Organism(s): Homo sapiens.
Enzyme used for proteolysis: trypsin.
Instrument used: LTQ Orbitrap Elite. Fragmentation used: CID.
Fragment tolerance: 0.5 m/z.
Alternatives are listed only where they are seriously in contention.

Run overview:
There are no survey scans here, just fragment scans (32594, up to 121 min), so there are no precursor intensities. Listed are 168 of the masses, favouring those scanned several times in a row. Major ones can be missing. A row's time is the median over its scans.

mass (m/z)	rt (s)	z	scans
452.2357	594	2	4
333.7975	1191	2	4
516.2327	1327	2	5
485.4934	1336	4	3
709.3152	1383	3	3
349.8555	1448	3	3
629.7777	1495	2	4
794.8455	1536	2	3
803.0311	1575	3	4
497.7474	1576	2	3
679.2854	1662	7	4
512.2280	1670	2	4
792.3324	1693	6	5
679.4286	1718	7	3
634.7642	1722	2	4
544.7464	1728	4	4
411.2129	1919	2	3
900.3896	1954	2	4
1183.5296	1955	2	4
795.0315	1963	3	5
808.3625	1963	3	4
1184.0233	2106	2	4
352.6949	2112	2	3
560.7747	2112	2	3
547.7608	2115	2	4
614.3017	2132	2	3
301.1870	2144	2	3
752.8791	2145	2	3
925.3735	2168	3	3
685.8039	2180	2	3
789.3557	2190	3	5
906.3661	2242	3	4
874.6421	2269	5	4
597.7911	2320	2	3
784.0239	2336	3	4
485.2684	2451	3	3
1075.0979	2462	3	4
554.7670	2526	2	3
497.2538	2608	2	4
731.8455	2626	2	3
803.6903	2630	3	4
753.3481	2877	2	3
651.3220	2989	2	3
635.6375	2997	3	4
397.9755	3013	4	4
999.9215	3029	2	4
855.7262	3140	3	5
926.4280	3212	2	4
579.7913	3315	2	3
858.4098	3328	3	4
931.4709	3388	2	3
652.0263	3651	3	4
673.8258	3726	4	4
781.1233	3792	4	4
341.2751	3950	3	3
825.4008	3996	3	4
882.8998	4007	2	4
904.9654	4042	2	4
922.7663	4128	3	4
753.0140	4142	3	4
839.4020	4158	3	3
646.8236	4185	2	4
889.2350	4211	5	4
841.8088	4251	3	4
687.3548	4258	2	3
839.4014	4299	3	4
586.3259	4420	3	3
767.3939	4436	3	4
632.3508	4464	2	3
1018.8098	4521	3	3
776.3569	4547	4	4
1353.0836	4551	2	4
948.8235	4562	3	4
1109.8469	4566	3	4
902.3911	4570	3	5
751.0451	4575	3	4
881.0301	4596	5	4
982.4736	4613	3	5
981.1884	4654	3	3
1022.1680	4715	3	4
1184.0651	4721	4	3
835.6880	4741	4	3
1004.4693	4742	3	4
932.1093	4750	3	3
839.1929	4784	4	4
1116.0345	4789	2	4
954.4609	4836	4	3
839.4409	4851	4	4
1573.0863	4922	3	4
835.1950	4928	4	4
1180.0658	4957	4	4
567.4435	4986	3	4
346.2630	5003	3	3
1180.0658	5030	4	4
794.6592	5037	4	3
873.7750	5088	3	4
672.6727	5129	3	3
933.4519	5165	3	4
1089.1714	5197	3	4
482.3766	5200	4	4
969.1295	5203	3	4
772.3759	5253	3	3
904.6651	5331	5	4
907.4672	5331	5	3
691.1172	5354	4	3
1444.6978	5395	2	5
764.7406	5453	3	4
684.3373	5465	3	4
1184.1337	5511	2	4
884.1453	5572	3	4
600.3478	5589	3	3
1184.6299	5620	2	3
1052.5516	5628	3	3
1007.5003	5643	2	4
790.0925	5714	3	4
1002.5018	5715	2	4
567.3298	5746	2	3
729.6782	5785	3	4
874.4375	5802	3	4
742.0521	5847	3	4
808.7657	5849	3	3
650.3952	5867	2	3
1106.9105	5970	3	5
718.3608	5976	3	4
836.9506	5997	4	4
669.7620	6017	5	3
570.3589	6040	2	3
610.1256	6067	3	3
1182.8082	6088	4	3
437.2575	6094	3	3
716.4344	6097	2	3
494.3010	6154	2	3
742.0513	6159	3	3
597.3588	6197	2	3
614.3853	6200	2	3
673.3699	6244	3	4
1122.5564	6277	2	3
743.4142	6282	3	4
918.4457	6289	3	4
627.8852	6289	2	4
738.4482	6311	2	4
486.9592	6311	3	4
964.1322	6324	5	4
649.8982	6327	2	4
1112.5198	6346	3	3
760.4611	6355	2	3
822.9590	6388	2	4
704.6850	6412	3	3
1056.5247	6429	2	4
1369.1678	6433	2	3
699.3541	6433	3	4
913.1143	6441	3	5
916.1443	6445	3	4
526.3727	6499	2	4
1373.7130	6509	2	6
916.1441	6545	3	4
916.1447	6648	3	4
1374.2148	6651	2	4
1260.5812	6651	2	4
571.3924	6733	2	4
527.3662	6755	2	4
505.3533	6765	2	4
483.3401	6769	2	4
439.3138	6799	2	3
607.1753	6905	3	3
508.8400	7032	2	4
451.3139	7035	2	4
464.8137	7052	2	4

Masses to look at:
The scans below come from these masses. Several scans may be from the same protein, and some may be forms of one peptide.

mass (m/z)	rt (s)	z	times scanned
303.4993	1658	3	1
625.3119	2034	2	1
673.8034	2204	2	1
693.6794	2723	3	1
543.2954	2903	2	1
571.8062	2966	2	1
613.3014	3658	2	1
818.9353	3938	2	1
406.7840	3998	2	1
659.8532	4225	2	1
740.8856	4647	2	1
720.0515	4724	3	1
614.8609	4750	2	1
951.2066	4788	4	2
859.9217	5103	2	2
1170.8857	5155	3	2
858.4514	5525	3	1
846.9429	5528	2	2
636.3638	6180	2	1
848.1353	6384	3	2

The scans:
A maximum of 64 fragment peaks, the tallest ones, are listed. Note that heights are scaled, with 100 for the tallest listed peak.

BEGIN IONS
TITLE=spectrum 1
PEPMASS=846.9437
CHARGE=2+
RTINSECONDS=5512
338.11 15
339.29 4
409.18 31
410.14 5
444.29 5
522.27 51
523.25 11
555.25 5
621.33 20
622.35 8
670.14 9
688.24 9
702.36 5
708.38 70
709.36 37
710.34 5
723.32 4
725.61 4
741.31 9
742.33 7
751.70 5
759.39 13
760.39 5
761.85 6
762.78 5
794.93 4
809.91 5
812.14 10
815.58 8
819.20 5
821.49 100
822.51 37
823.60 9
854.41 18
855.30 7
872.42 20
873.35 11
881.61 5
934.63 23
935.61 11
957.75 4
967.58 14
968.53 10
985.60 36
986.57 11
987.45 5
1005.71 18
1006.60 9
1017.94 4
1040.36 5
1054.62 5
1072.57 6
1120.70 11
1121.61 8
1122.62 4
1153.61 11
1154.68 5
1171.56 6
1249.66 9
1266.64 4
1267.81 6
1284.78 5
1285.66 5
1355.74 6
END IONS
Leading candidate: GLGTDEDAIISVLAYR
P(correct): 0.99
Source protein: Annexin A4 (ANXA4, P09525)
Fragment ions: 338.11 = y2; 409.18 = y3; 522.27 = y4; 621.33 = y5; 708.38 = y6; 821.49 = y7; 934.63 = y8; 1005.71 = y9; 1120.70 = y10; 1249.66 = y11; 761.85 = y14²⁺; 444.29 = b5; 688.24 = b7; 759.39 = b8; 872.42 = b9; 985.60 = b10; 1072.57 = b11; 1171.56 = b12; 1284.78 = b13; 1355.74 = b14; 555.25 = b6-H2O; 670.14 = b7-H2O; 741.31 = b8-H2O; 854.41 = b9-H2O; 1054.62 = b11-H2O; 1153.61 = b12-H2O; 1266.64 = b13-H2O; 410.14 = y3 iso1; 523.25 = y4 iso1; 622.35 = y5 iso1; 709.36 = y6 iso1; 760.39 = b8 iso1; 822.51 = y7 iso1; 855.30 = b9-H2O iso1; 873.35 = b9 iso1; 935.61 = y8 iso1; 986.57 = b10 iso1; 1006.60 = y9 iso1; 1121.61 = y10 iso1; 1154.68 = b12-H2O iso1; 1285.66 = b13 iso1

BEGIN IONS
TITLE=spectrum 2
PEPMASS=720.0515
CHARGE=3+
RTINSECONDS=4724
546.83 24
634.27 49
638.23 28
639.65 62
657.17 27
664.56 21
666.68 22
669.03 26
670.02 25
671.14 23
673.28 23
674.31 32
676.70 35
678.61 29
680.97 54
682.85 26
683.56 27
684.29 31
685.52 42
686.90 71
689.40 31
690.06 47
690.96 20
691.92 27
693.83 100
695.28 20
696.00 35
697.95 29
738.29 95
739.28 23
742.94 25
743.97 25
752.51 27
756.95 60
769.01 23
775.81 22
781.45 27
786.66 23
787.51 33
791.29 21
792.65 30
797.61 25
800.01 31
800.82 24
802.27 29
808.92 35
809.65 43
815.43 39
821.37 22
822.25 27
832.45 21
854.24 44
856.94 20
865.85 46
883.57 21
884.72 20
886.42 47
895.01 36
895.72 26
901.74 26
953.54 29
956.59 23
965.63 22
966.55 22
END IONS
Leading candidate: IDEALINSHVLATSEIFASK
P(correct): 0.99
Source protein: E3 ubiquitin-protein ligase MYCBP2 (MYCBP2, O75592)
Fragment ions: 781.45 = y7; 953.54 = y9; 695.28 = y13²⁺; 808.92 = y15²⁺; 865.85 = y16²⁺; 965.63 = y18²⁺; 546.83 = b10²⁺; 689.40 = b13²⁺; 797.61 = b15²⁺; 854.24 = b16²⁺

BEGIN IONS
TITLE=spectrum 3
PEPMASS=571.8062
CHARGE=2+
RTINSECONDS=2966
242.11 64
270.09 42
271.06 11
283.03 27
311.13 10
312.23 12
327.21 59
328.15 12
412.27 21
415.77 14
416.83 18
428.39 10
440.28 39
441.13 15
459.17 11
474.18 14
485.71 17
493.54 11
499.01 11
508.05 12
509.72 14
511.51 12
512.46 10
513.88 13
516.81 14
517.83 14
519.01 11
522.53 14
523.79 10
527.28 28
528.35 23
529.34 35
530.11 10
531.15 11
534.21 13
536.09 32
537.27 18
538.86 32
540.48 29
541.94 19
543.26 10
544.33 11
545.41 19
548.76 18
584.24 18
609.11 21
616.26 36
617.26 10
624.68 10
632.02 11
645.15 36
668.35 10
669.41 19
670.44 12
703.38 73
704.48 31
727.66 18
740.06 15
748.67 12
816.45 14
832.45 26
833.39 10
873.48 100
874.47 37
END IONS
Leading candidate: [+57.0215]-VLGISPDEQK
P(correct): 0.70
Source protein: Unconventional myosin-XVIIIa (MYO18A, Q92614), if the peptide is right
Fragment ions: 616.26 = y5; 703.38 = y6; 816.45 = y7; 873.48 = y8; 270.09 = b2; 327.21 = b3; 440.28 = b4; 527.28 = b5; 242.11 = a2; 412.27 = a4; 441.13 = b4 iso1; 617.26 = y5 iso1; 704.48 = y6 iso1; 874.47 = y8 iso1

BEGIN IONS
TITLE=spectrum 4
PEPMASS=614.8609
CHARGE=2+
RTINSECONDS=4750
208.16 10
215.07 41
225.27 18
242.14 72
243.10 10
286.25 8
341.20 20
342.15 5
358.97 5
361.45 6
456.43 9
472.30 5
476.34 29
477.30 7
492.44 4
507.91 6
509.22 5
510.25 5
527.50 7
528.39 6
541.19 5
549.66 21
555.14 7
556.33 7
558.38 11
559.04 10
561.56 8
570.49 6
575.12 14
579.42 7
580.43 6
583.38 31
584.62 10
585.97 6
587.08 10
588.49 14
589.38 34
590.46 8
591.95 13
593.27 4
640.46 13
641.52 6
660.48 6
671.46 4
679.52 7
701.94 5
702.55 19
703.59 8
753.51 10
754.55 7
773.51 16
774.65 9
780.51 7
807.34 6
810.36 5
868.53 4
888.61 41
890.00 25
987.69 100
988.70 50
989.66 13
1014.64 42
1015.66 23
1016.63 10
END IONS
Leading candidate: LQVDALIDTIK
P(correct): 0.99
Source protein: Unconventional myosin-XVIIIa (MYO18A, Q92614)
Fragment ions: 361.45 = y3; 476.34 = y4; 589.38 = y5; 702.55 = y6; 773.51 = y7; 888.61 = y8; 987.69 = y9; 558.38 = y10²⁺; 242.14 = b2; 341.20 = b3; 456.43 = b4; 640.46 = b6; 753.51 = b7; 868.53 = b8; 225.27 = b2-NH3; 510.25 = b5-NH3; 477.30 = y4 iso1; 590.46 = y5 iso1; 641.52 = b6 iso1; 703.59 = y6 iso1; 774.65 = y7 iso1; 988.70 = y9 iso1

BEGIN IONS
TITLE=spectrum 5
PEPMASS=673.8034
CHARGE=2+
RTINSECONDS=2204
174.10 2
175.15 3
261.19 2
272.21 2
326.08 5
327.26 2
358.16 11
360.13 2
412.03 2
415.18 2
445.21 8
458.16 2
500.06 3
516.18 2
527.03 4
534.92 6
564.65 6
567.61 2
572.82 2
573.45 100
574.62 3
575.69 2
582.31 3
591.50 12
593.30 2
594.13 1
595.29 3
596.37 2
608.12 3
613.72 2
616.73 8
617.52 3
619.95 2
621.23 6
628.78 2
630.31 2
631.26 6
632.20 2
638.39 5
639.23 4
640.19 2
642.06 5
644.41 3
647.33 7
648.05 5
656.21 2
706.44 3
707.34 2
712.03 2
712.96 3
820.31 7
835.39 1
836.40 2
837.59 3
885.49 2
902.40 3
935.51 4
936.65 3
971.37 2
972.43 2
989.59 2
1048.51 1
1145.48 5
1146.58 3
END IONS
Leading candidate: NSPLDC[+57.0215]GSASPNK
P(correct): 0.99
Source protein: Ankyrin repeat domain-containing protein 17 (ANKRD17, O75179)
Fragment ions: 358.16 = y3; 445.21 = y4; 820.31 = y8; 1145.48 = y11; 573.45 = y11²⁺; 616.73 = y12²⁺; 902.40 = b9; 971.37 = b10-H2O; 972.43 = b10-NH3; 1146.58 = y11 iso1

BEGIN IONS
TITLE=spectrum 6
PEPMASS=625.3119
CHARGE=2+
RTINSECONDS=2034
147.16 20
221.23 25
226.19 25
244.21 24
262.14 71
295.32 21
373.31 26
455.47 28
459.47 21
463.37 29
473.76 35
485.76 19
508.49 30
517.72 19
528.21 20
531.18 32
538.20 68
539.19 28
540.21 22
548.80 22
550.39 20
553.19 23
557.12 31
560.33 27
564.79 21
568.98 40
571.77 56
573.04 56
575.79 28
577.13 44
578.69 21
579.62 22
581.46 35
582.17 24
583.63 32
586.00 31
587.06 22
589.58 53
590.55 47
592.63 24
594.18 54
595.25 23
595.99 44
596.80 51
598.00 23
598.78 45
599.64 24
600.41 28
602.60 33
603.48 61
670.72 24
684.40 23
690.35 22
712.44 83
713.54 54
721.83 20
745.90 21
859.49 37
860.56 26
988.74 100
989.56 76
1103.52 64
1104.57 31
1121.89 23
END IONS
Leading candidate: [+57.0215]-RLQQEFEDK
P(correct): 0.30
Source protein: Unconventional myosin-XVIIIa (MYO18A, Q92614), if the peptide is right
Fragment ions: 147.16 = y1; 262.14 = y2; 538.20 = y4; 712.44 = b5; 859.49 = b6; 1103.52 = b8; 244.21 = y2-H2O; 373.31 = y3-H2O; 684.40 = a5; 539.19 = y4 iso1; 860.56 = b6 iso1; 1104.57 = b8 iso1

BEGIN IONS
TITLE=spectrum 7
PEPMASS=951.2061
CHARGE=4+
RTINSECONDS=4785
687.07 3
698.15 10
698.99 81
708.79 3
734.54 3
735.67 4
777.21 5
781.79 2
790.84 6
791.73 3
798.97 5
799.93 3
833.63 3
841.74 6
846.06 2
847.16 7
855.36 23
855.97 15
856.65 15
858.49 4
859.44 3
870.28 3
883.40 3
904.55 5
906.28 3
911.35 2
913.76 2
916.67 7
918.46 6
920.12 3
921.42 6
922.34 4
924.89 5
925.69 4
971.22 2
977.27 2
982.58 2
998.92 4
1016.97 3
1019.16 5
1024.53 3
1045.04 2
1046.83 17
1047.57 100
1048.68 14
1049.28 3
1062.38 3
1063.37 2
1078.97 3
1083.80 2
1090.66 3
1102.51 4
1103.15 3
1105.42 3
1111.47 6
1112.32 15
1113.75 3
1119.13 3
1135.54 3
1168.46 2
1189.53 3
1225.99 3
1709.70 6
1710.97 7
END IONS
Leading candidate: YKEENIELAFDDLEPPTDDSVAAVDQASHQSLVR
P(correct): 0.90
Source protein: Unconventional myosin-XVIIIa (MYO18A, Q92614)
Fragment ions: 698.15 = y20³⁺; 1111.47 = y21²⁺; 777.21 = b6; 906.28 = b7; 1709.70 = b14; 855.36 = b14²⁺; 1046.83 = y20²⁺ or y29³⁺

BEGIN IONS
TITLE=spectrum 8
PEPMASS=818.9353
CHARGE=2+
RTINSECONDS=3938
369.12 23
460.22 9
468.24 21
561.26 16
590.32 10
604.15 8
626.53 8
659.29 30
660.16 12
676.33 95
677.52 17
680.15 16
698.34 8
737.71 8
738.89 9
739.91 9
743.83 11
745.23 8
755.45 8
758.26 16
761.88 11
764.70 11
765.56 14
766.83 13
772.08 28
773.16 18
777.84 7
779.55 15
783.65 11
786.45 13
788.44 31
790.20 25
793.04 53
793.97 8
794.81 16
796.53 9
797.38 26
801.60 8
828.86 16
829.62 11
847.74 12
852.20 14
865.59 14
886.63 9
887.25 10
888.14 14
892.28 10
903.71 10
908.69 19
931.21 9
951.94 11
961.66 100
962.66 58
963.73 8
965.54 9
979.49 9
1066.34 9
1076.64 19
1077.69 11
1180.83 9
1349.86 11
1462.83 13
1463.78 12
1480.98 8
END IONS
Leading candidate: RTSSEDNLYLAVLR
P(correct): 0.99
Source protein: Isoform 4 of Plectin (PLEC, Q15149-4)
Fragment ions: 961.66 = y8; 1076.64 = y9; 1480.98 = y13; 561.26 = b5; 676.33 = b6; 590.32 = b10²⁺; 1462.83 = b13; 659.29 = b6-NH3; 660.16 = b6-NH3 iso1; 677.52 = b6 iso1; 962.66 = y8 iso1; 1077.69 = y9 iso1

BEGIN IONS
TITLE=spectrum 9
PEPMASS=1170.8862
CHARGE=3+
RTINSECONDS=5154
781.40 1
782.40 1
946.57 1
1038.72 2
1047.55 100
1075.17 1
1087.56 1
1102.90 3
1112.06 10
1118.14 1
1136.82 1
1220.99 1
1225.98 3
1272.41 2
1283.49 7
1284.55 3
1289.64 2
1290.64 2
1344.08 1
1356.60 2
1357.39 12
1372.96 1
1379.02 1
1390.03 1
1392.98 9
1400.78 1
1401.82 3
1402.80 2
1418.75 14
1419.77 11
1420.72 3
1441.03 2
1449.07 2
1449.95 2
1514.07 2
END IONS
Leading candidate: EENIELAFDDLEPPTDDSVAAVDQASHQSLVR
P(correct): 0.60
Source protein: Unconventional myosin-XVIIIa (MYO18A, Q92614), if the peptide is right
Fragment ions: 1225.98 = y23²⁺; 1283.49 = y24²⁺; 1449.07 = y27²⁺; 1418.75 = b12; 1102.90 = y21-H2O²⁺; 1401.82 = b12-NH3; 1402.80 = b12-NH3 iso1; 1419.77 = b12 iso1

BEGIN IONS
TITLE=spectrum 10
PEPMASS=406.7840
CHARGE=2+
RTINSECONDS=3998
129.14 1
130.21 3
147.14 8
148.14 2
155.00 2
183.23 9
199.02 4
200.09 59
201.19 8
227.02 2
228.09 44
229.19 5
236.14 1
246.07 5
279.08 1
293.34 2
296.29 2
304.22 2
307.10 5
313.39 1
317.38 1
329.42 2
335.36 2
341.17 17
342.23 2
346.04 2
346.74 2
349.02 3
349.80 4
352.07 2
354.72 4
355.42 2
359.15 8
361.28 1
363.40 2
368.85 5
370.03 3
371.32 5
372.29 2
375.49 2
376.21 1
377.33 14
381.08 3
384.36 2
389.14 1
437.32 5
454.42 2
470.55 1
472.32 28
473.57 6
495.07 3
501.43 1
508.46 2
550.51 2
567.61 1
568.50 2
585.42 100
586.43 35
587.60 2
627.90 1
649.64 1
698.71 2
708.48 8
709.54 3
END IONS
Leading candidate: no peptide assigned

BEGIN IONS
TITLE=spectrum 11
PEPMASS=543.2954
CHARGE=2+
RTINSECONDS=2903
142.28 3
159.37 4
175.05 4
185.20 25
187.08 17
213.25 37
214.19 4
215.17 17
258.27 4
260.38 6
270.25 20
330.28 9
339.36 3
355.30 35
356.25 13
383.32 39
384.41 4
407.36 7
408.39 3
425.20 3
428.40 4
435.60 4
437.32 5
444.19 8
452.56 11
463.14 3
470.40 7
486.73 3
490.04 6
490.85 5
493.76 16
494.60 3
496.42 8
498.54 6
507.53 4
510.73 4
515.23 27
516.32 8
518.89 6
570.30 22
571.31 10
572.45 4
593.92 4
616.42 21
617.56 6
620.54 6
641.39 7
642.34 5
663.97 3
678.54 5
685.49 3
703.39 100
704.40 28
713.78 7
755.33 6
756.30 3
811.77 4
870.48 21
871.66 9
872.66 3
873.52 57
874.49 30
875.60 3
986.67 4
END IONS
Leading candidate: VLGISPDEQK
P(correct): 0.99
Source protein: Unconventional myosin-XVIIIa (MYO18A, Q92614)
Fragment ions: 616.42 = y5; 703.39 = y6; 873.52 = y8; 437.32 = y8²⁺; 986.67 = y9; 493.76 = y9²⁺; 213.25 = b2; 270.25 = b3; 383.32 = b4; 470.40 = b5; 258.27 = y2-NH3; 685.49 = y6-H2O; 185.20 = a2; 355.30 = a4; 384.41 = b4 iso1; 617.56 = y5 iso1; 704.40 = y6 iso1; 874.49 = y8 iso1

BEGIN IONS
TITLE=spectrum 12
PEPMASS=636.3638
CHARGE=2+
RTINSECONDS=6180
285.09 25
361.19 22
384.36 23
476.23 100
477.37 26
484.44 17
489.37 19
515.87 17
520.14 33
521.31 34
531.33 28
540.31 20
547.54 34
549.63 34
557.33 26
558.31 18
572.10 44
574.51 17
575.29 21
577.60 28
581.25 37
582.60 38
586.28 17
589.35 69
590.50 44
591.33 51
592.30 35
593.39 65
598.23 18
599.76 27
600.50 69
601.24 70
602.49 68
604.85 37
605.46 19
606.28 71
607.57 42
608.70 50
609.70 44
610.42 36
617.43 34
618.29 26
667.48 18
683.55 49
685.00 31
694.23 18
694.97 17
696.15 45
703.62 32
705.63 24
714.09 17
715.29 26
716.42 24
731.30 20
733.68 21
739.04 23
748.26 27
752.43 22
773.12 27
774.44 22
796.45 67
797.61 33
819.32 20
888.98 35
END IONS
Relative to scan 4, the neutral mass is about 43.01 Da heavier. Shared peaks include that scan's y3, y4 and y5. Shifted by that mass: that scan's b2 to 285.09, b3 to 384.36, b7 to 796.45.
Leading candidate: [+43.0058]-LQVDALIDTIK
P(correct): 0.90
Source protein: Unconventional myosin-XVIIIa (MYO18A, Q92614)
Fragment ions: 361.19 = y3; 476.23 = y4; 589.35 = y5; 285.09 = b2; 384.36 = b3; 796.45 = b7; 477.37 = y4 iso1; 797.61 = b7 iso1

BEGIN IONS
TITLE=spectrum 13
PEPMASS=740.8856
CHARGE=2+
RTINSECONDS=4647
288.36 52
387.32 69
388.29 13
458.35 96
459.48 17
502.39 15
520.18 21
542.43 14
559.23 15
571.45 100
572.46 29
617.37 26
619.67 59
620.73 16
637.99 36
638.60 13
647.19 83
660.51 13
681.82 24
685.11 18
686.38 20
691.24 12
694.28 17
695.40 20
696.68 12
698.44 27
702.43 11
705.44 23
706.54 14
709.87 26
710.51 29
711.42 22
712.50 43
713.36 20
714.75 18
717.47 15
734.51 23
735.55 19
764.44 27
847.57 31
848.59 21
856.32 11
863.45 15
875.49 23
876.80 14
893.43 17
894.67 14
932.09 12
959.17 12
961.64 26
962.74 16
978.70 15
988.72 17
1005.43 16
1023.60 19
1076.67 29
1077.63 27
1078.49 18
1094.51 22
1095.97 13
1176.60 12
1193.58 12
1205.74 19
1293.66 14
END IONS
Against scan 8, this peptide measures about 156.10 Da lighter. Recurring here: scan 8's y8 and y9. Moved by the same mass: that scan's b6 to 520.18 (b5 here).
Leading candidate: TSSEDNLYLAVLR
P(correct): 0.99
Source protein: Isoform 4 of Plectin (PLEC, Q15149-4)
Fragment ions: 288.36 = y2; 387.32 = y3; 458.35 = y4; 571.45 = y5; 734.51 = y6; 847.57 = y7; 961.64 = y8; 1076.67 = y9; 1205.74 = y10; 647.19 = y11²⁺; 520.18 = b5; 1023.60 = b9; 1094.51 = b10; 1193.58 = b11; 717.47 = y6-NH3; 637.99 = y11-H2O²⁺; 893.43 = b8-NH3; 1005.43 = b9-H2O; 1176.60 = b11-NH3; 388.29 = y3 iso1; 459.48 = y4 iso1; 572.46 = y5 iso1; 848.59 = y7 iso1; 962.74 = y8 iso1

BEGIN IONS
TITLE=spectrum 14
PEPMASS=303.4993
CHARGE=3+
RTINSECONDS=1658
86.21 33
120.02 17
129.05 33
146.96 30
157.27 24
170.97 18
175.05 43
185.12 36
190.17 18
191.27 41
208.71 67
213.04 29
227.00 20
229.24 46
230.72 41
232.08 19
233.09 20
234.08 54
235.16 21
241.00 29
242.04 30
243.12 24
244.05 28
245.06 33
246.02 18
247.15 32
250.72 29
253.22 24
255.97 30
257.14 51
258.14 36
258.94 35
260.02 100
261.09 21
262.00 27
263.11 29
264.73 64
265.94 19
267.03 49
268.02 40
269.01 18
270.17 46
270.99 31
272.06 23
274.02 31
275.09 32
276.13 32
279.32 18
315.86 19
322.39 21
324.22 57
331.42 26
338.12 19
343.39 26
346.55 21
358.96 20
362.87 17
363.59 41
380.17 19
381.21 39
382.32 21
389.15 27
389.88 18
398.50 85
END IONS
Leading candidate: LREEFSK
P(correct): 0.99
Source protein: Protein MON2 homolog (MON2, Q7Z3U7) (or a close relative)
Fragment ions: 146.96 = y1; 234.08 = y2; 381.21 = y3; 398.50 = y6²⁺; 270.17 = b2; 264.73 = b4²⁺; 338.12 = b5²⁺; 86.21 = imm(L/I); 120.02 = imm(F)

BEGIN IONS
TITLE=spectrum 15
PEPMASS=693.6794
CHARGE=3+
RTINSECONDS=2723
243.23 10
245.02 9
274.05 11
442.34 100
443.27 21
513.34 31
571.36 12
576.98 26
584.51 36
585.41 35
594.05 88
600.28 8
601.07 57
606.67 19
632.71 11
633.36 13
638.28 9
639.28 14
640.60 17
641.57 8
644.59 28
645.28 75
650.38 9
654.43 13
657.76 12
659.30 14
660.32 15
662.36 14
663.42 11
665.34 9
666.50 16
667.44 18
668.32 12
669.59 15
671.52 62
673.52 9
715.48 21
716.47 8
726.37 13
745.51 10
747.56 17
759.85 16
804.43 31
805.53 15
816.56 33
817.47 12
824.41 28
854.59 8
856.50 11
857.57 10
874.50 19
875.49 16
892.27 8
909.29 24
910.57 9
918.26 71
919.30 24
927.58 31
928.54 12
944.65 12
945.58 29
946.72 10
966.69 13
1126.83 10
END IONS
Leading candidate: unknown

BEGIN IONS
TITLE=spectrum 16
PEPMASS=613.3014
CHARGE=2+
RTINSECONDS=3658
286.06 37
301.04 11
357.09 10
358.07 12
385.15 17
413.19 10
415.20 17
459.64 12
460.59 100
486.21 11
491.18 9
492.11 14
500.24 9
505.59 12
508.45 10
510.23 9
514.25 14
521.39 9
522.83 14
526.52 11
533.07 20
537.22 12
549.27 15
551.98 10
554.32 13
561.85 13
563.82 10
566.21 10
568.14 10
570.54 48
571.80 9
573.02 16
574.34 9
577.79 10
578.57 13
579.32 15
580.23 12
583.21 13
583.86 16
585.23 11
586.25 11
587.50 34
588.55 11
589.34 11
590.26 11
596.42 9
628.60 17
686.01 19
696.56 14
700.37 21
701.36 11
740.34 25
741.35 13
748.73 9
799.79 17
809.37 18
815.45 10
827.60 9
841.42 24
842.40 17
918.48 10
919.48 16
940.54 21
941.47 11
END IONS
Leading candidate: [+57.0215]-LDVTSVEDYK
P(correct): 0.35
Source protein: T-complex protein 1 subunit epsilon (CCT5, P48643), if the peptide is right
Fragment ions: 554.32 = y4; 740.34 = y6; 841.42 = y7; 940.54 = y8; 286.06 = b2; 385.15 = b3; 486.21 = b4; 357.09 = a3; 741.35 = y6 iso1; 842.40 = y7 iso1; 941.47 = y8 iso1

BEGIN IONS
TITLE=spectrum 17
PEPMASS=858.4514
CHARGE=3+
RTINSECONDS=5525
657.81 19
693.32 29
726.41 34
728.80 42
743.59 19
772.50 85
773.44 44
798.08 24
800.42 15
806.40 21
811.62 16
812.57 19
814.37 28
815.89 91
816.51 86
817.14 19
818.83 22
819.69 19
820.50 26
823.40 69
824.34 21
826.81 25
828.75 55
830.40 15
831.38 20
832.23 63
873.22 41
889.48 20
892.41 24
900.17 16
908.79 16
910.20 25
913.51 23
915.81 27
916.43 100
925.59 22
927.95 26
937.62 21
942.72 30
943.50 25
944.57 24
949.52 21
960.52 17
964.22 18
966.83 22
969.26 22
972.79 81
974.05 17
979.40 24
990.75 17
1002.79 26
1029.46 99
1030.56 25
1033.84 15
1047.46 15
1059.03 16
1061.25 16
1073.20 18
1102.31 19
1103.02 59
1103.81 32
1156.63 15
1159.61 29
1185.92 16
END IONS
Leading candidate: ANALFLLSLSSAAEPSILC[+57.0215]YHPAK
P(correct): 0.99
Source protein: E3 ubiquitin-protein ligase MYCBP2 (MYCBP2, O75592)
Fragment ions: 693.32 = y12²⁺; 728.80 = y13²⁺; 772.50 = y14²⁺; 815.89 = y15²⁺; 916.43 = y17²⁺; 972.79 = y18²⁺; 1029.46 = y19²⁺; 1103.02 = y20²⁺; 830.40 = b8; 900.17 = b18²⁺; 925.59 = b9-H2O; 743.59 = b15²⁺ or b7

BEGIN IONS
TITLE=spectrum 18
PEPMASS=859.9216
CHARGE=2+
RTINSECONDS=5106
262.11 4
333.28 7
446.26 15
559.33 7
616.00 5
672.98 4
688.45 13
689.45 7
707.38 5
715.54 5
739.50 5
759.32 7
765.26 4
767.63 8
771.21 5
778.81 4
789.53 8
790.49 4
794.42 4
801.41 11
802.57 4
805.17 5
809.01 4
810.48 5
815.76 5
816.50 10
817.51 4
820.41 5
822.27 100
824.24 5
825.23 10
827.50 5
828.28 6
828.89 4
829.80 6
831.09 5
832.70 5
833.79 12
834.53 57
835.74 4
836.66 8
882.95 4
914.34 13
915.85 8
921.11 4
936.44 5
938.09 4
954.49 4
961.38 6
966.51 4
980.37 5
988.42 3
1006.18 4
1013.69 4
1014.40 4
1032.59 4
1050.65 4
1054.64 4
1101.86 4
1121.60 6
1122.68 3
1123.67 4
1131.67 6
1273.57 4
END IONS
Leading candidate: [+57.0215]-GAGTDEGC[+57.0215]LIEILASR
P(correct): 0.70
Source protein: Annexin A4 (ANXA4, P09525), if the peptide is right
Fragment ions: 262.11 = y2; 333.28 = y3; 446.26 = y4; 559.33 = y5; 688.45 = y6; 801.41 = y7; 914.34 = y8; 1131.67 = y10; 767.63 = y14²⁺; 805.17 = b8; 1273.57 = b12; 689.45 = y6 iso1; 802.57 = y7 iso1

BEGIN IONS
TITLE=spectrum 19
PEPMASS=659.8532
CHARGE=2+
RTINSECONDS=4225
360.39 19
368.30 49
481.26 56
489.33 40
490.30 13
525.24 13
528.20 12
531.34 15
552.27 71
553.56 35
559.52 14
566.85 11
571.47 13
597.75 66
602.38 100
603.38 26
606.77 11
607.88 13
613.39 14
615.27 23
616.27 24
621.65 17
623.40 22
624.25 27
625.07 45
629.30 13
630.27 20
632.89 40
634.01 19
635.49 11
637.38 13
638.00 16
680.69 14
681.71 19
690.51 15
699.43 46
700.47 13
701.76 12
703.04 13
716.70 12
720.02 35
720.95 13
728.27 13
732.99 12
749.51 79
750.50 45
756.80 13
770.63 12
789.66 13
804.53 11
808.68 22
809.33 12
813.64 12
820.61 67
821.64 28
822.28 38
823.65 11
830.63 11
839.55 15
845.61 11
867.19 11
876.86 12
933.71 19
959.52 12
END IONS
Leading candidate: EQQLAFLENVK
P(correct): 0.99
Source protein: Exophilin-5 (EXPH5, Q8NEV8)
Fragment ions: 360.39 = y3; 489.33 = y4; 602.38 = y5; 749.51 = y6; 820.61 = y7; 933.71 = y8; 830.63 = b7; 959.52 = b8; 368.30 = b3-H2O; 481.26 = b4-H2O; 699.43 = b6-H2O; 490.30 = y4 iso1; 603.38 = y5 iso1; 700.47 = b6-H2O iso1; 750.50 = y6 iso1; 821.64 = y7 iso1

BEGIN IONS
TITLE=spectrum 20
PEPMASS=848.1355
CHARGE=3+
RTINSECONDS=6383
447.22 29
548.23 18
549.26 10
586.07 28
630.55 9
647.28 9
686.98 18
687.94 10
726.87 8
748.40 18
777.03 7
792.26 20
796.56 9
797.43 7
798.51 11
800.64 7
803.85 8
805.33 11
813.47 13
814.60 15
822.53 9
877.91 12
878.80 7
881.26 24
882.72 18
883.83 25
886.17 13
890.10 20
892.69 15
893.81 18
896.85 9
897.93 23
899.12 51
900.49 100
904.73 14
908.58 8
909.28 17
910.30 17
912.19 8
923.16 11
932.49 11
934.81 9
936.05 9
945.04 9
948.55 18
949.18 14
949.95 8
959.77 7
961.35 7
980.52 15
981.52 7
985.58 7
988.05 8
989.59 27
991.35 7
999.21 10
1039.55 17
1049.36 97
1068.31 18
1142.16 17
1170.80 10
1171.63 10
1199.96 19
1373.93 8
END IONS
Leading candidate: EFFSQGIHSLLLPILVTVTGENK
P(correct): 0.90
Source protein: E3 ubiquitin-protein ligase listerin (LTN1, O94822)
Fragment ions: 447.22 = y4; 548.23 = y5; 647.28 = y6; 748.40 = y7; 1170.80 = y11; 586.07 = y11²⁺; 805.33 = y22³⁺; 630.55 = b11²⁺; 686.98 = b12²⁺; 897.93 = b16²⁺; 948.55 = b17²⁺; 1068.31 = b20-H2O²⁺; 792.26 = b14²⁺ or b7-NH3

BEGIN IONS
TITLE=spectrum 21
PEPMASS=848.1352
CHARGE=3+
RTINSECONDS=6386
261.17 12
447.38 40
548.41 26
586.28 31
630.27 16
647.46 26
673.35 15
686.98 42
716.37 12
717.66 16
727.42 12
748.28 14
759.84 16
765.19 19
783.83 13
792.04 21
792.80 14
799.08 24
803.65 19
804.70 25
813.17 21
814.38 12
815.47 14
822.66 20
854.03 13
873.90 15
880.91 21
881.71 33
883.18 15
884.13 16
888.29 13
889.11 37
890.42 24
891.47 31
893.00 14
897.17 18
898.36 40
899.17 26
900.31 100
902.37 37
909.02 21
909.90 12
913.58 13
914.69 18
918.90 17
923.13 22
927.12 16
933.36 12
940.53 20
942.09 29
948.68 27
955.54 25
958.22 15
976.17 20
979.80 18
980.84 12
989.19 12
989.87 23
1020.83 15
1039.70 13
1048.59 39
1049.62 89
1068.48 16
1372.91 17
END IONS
The same precursor as scan 20 and at about the same time. Shared peaks include scan 20's b12²⁺, b16²⁺, b17²⁺, y4, y5, y6 and y11²⁺.
Leading candidate: EFFSQGIHSLLLPILVTVTGENK
P(correct): 0.90
Source protein: E3 ubiquitin-protein ligase listerin (LTN1, O94822)
Fragment ions: 261.17 = y2; 447.38 = y4; 548.41 = y5; 647.46 = y6; 586.28 = y11²⁺; 799.08 = y15²⁺; 1372.91 = b12; 686.98 = b12²⁺; 792.04 = b14²⁺; 898.36 = b16²⁺; 948.68 = b17²⁺; 1048.59 = b19²⁺; 889.11 = b16-H2O²⁺; 989.19 = b18-H2O²⁺; 1039.70 = b19-H2O²⁺

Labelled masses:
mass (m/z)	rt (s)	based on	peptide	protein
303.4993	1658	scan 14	LREEFSK	MON2 (or a close relative)
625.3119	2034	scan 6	[+57.0215]-RLQQEFEDK (only a guess)	MYO18A, if the peptide is right
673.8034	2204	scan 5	NSPLDC[+57.0215]GSASPNK	ANKRD17
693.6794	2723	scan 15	no label	-
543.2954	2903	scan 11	VLGISPDEQK	MYO18A
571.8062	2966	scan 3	[+57.0215]-VLGISPDEQK (uncertain)	MYO18A, if the peptide is right
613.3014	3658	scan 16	[+57.0215]-LDVTSVEDYK (only a guess)	CCT5, if the peptide is right
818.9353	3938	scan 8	RTSSEDNLYLAVLR	PLEC
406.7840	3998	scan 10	no label	-
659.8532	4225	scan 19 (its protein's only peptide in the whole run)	EQQLAFLENVK	EXPH5 (rests on one peptide)
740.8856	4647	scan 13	TSSEDNLYLAVLR	PLEC
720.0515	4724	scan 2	IDEALINSHVLATSEIFASK	MYCBP2
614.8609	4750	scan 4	LQVDALIDTIK	MYO18A
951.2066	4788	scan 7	YKEENIELAFDDLEPPTDDSVAAVDQASHQSLVR	MYO18A
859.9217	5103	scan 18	[+57.0215]-GAGTDEGC[+57.0215]LIEILASR (uncertain)	ANXA4, if the peptide is right
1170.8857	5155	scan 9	EENIELAFDDLEPPTDDSVAAVDQASHQSLVR (uncertain)	MYO18A, if the peptide is right
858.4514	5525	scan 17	ANALFLLSLSSAAEPSILC[+57.0215]YHPAK	MYCBP2
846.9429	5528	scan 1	GLGTDEDAIISVLAYR	ANXA4
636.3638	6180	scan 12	[+43.0058]-LQVDALIDTIK	MYO18A
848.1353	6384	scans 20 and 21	EFFSQGIHSLLLPILVTVTGENK	LTN1

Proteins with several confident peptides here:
- Scans 2 and 17: 2 peptides of E3 ubiquitin-protein ligase MYCBP2 (MYCBP2, O75592). These scans cover residues 1065-1084 and 3346-3369 of its 4678 residues.
- Scans 4, 7, 11 and 12: 3 peptides of Unconventional myosin-XVIIIa (MYO18A, Q92614). These scans cover residues 651-660, 835-868 and 1027-1037 of its 2054 residues. Scans 3, 6 and 9 may belong here too.
- Scans 8 and 13: 2 peptides of Isoform 4 of Plectin (PLEC, Q15149-4). These scans cover residues 18-31 of its 4547 residues.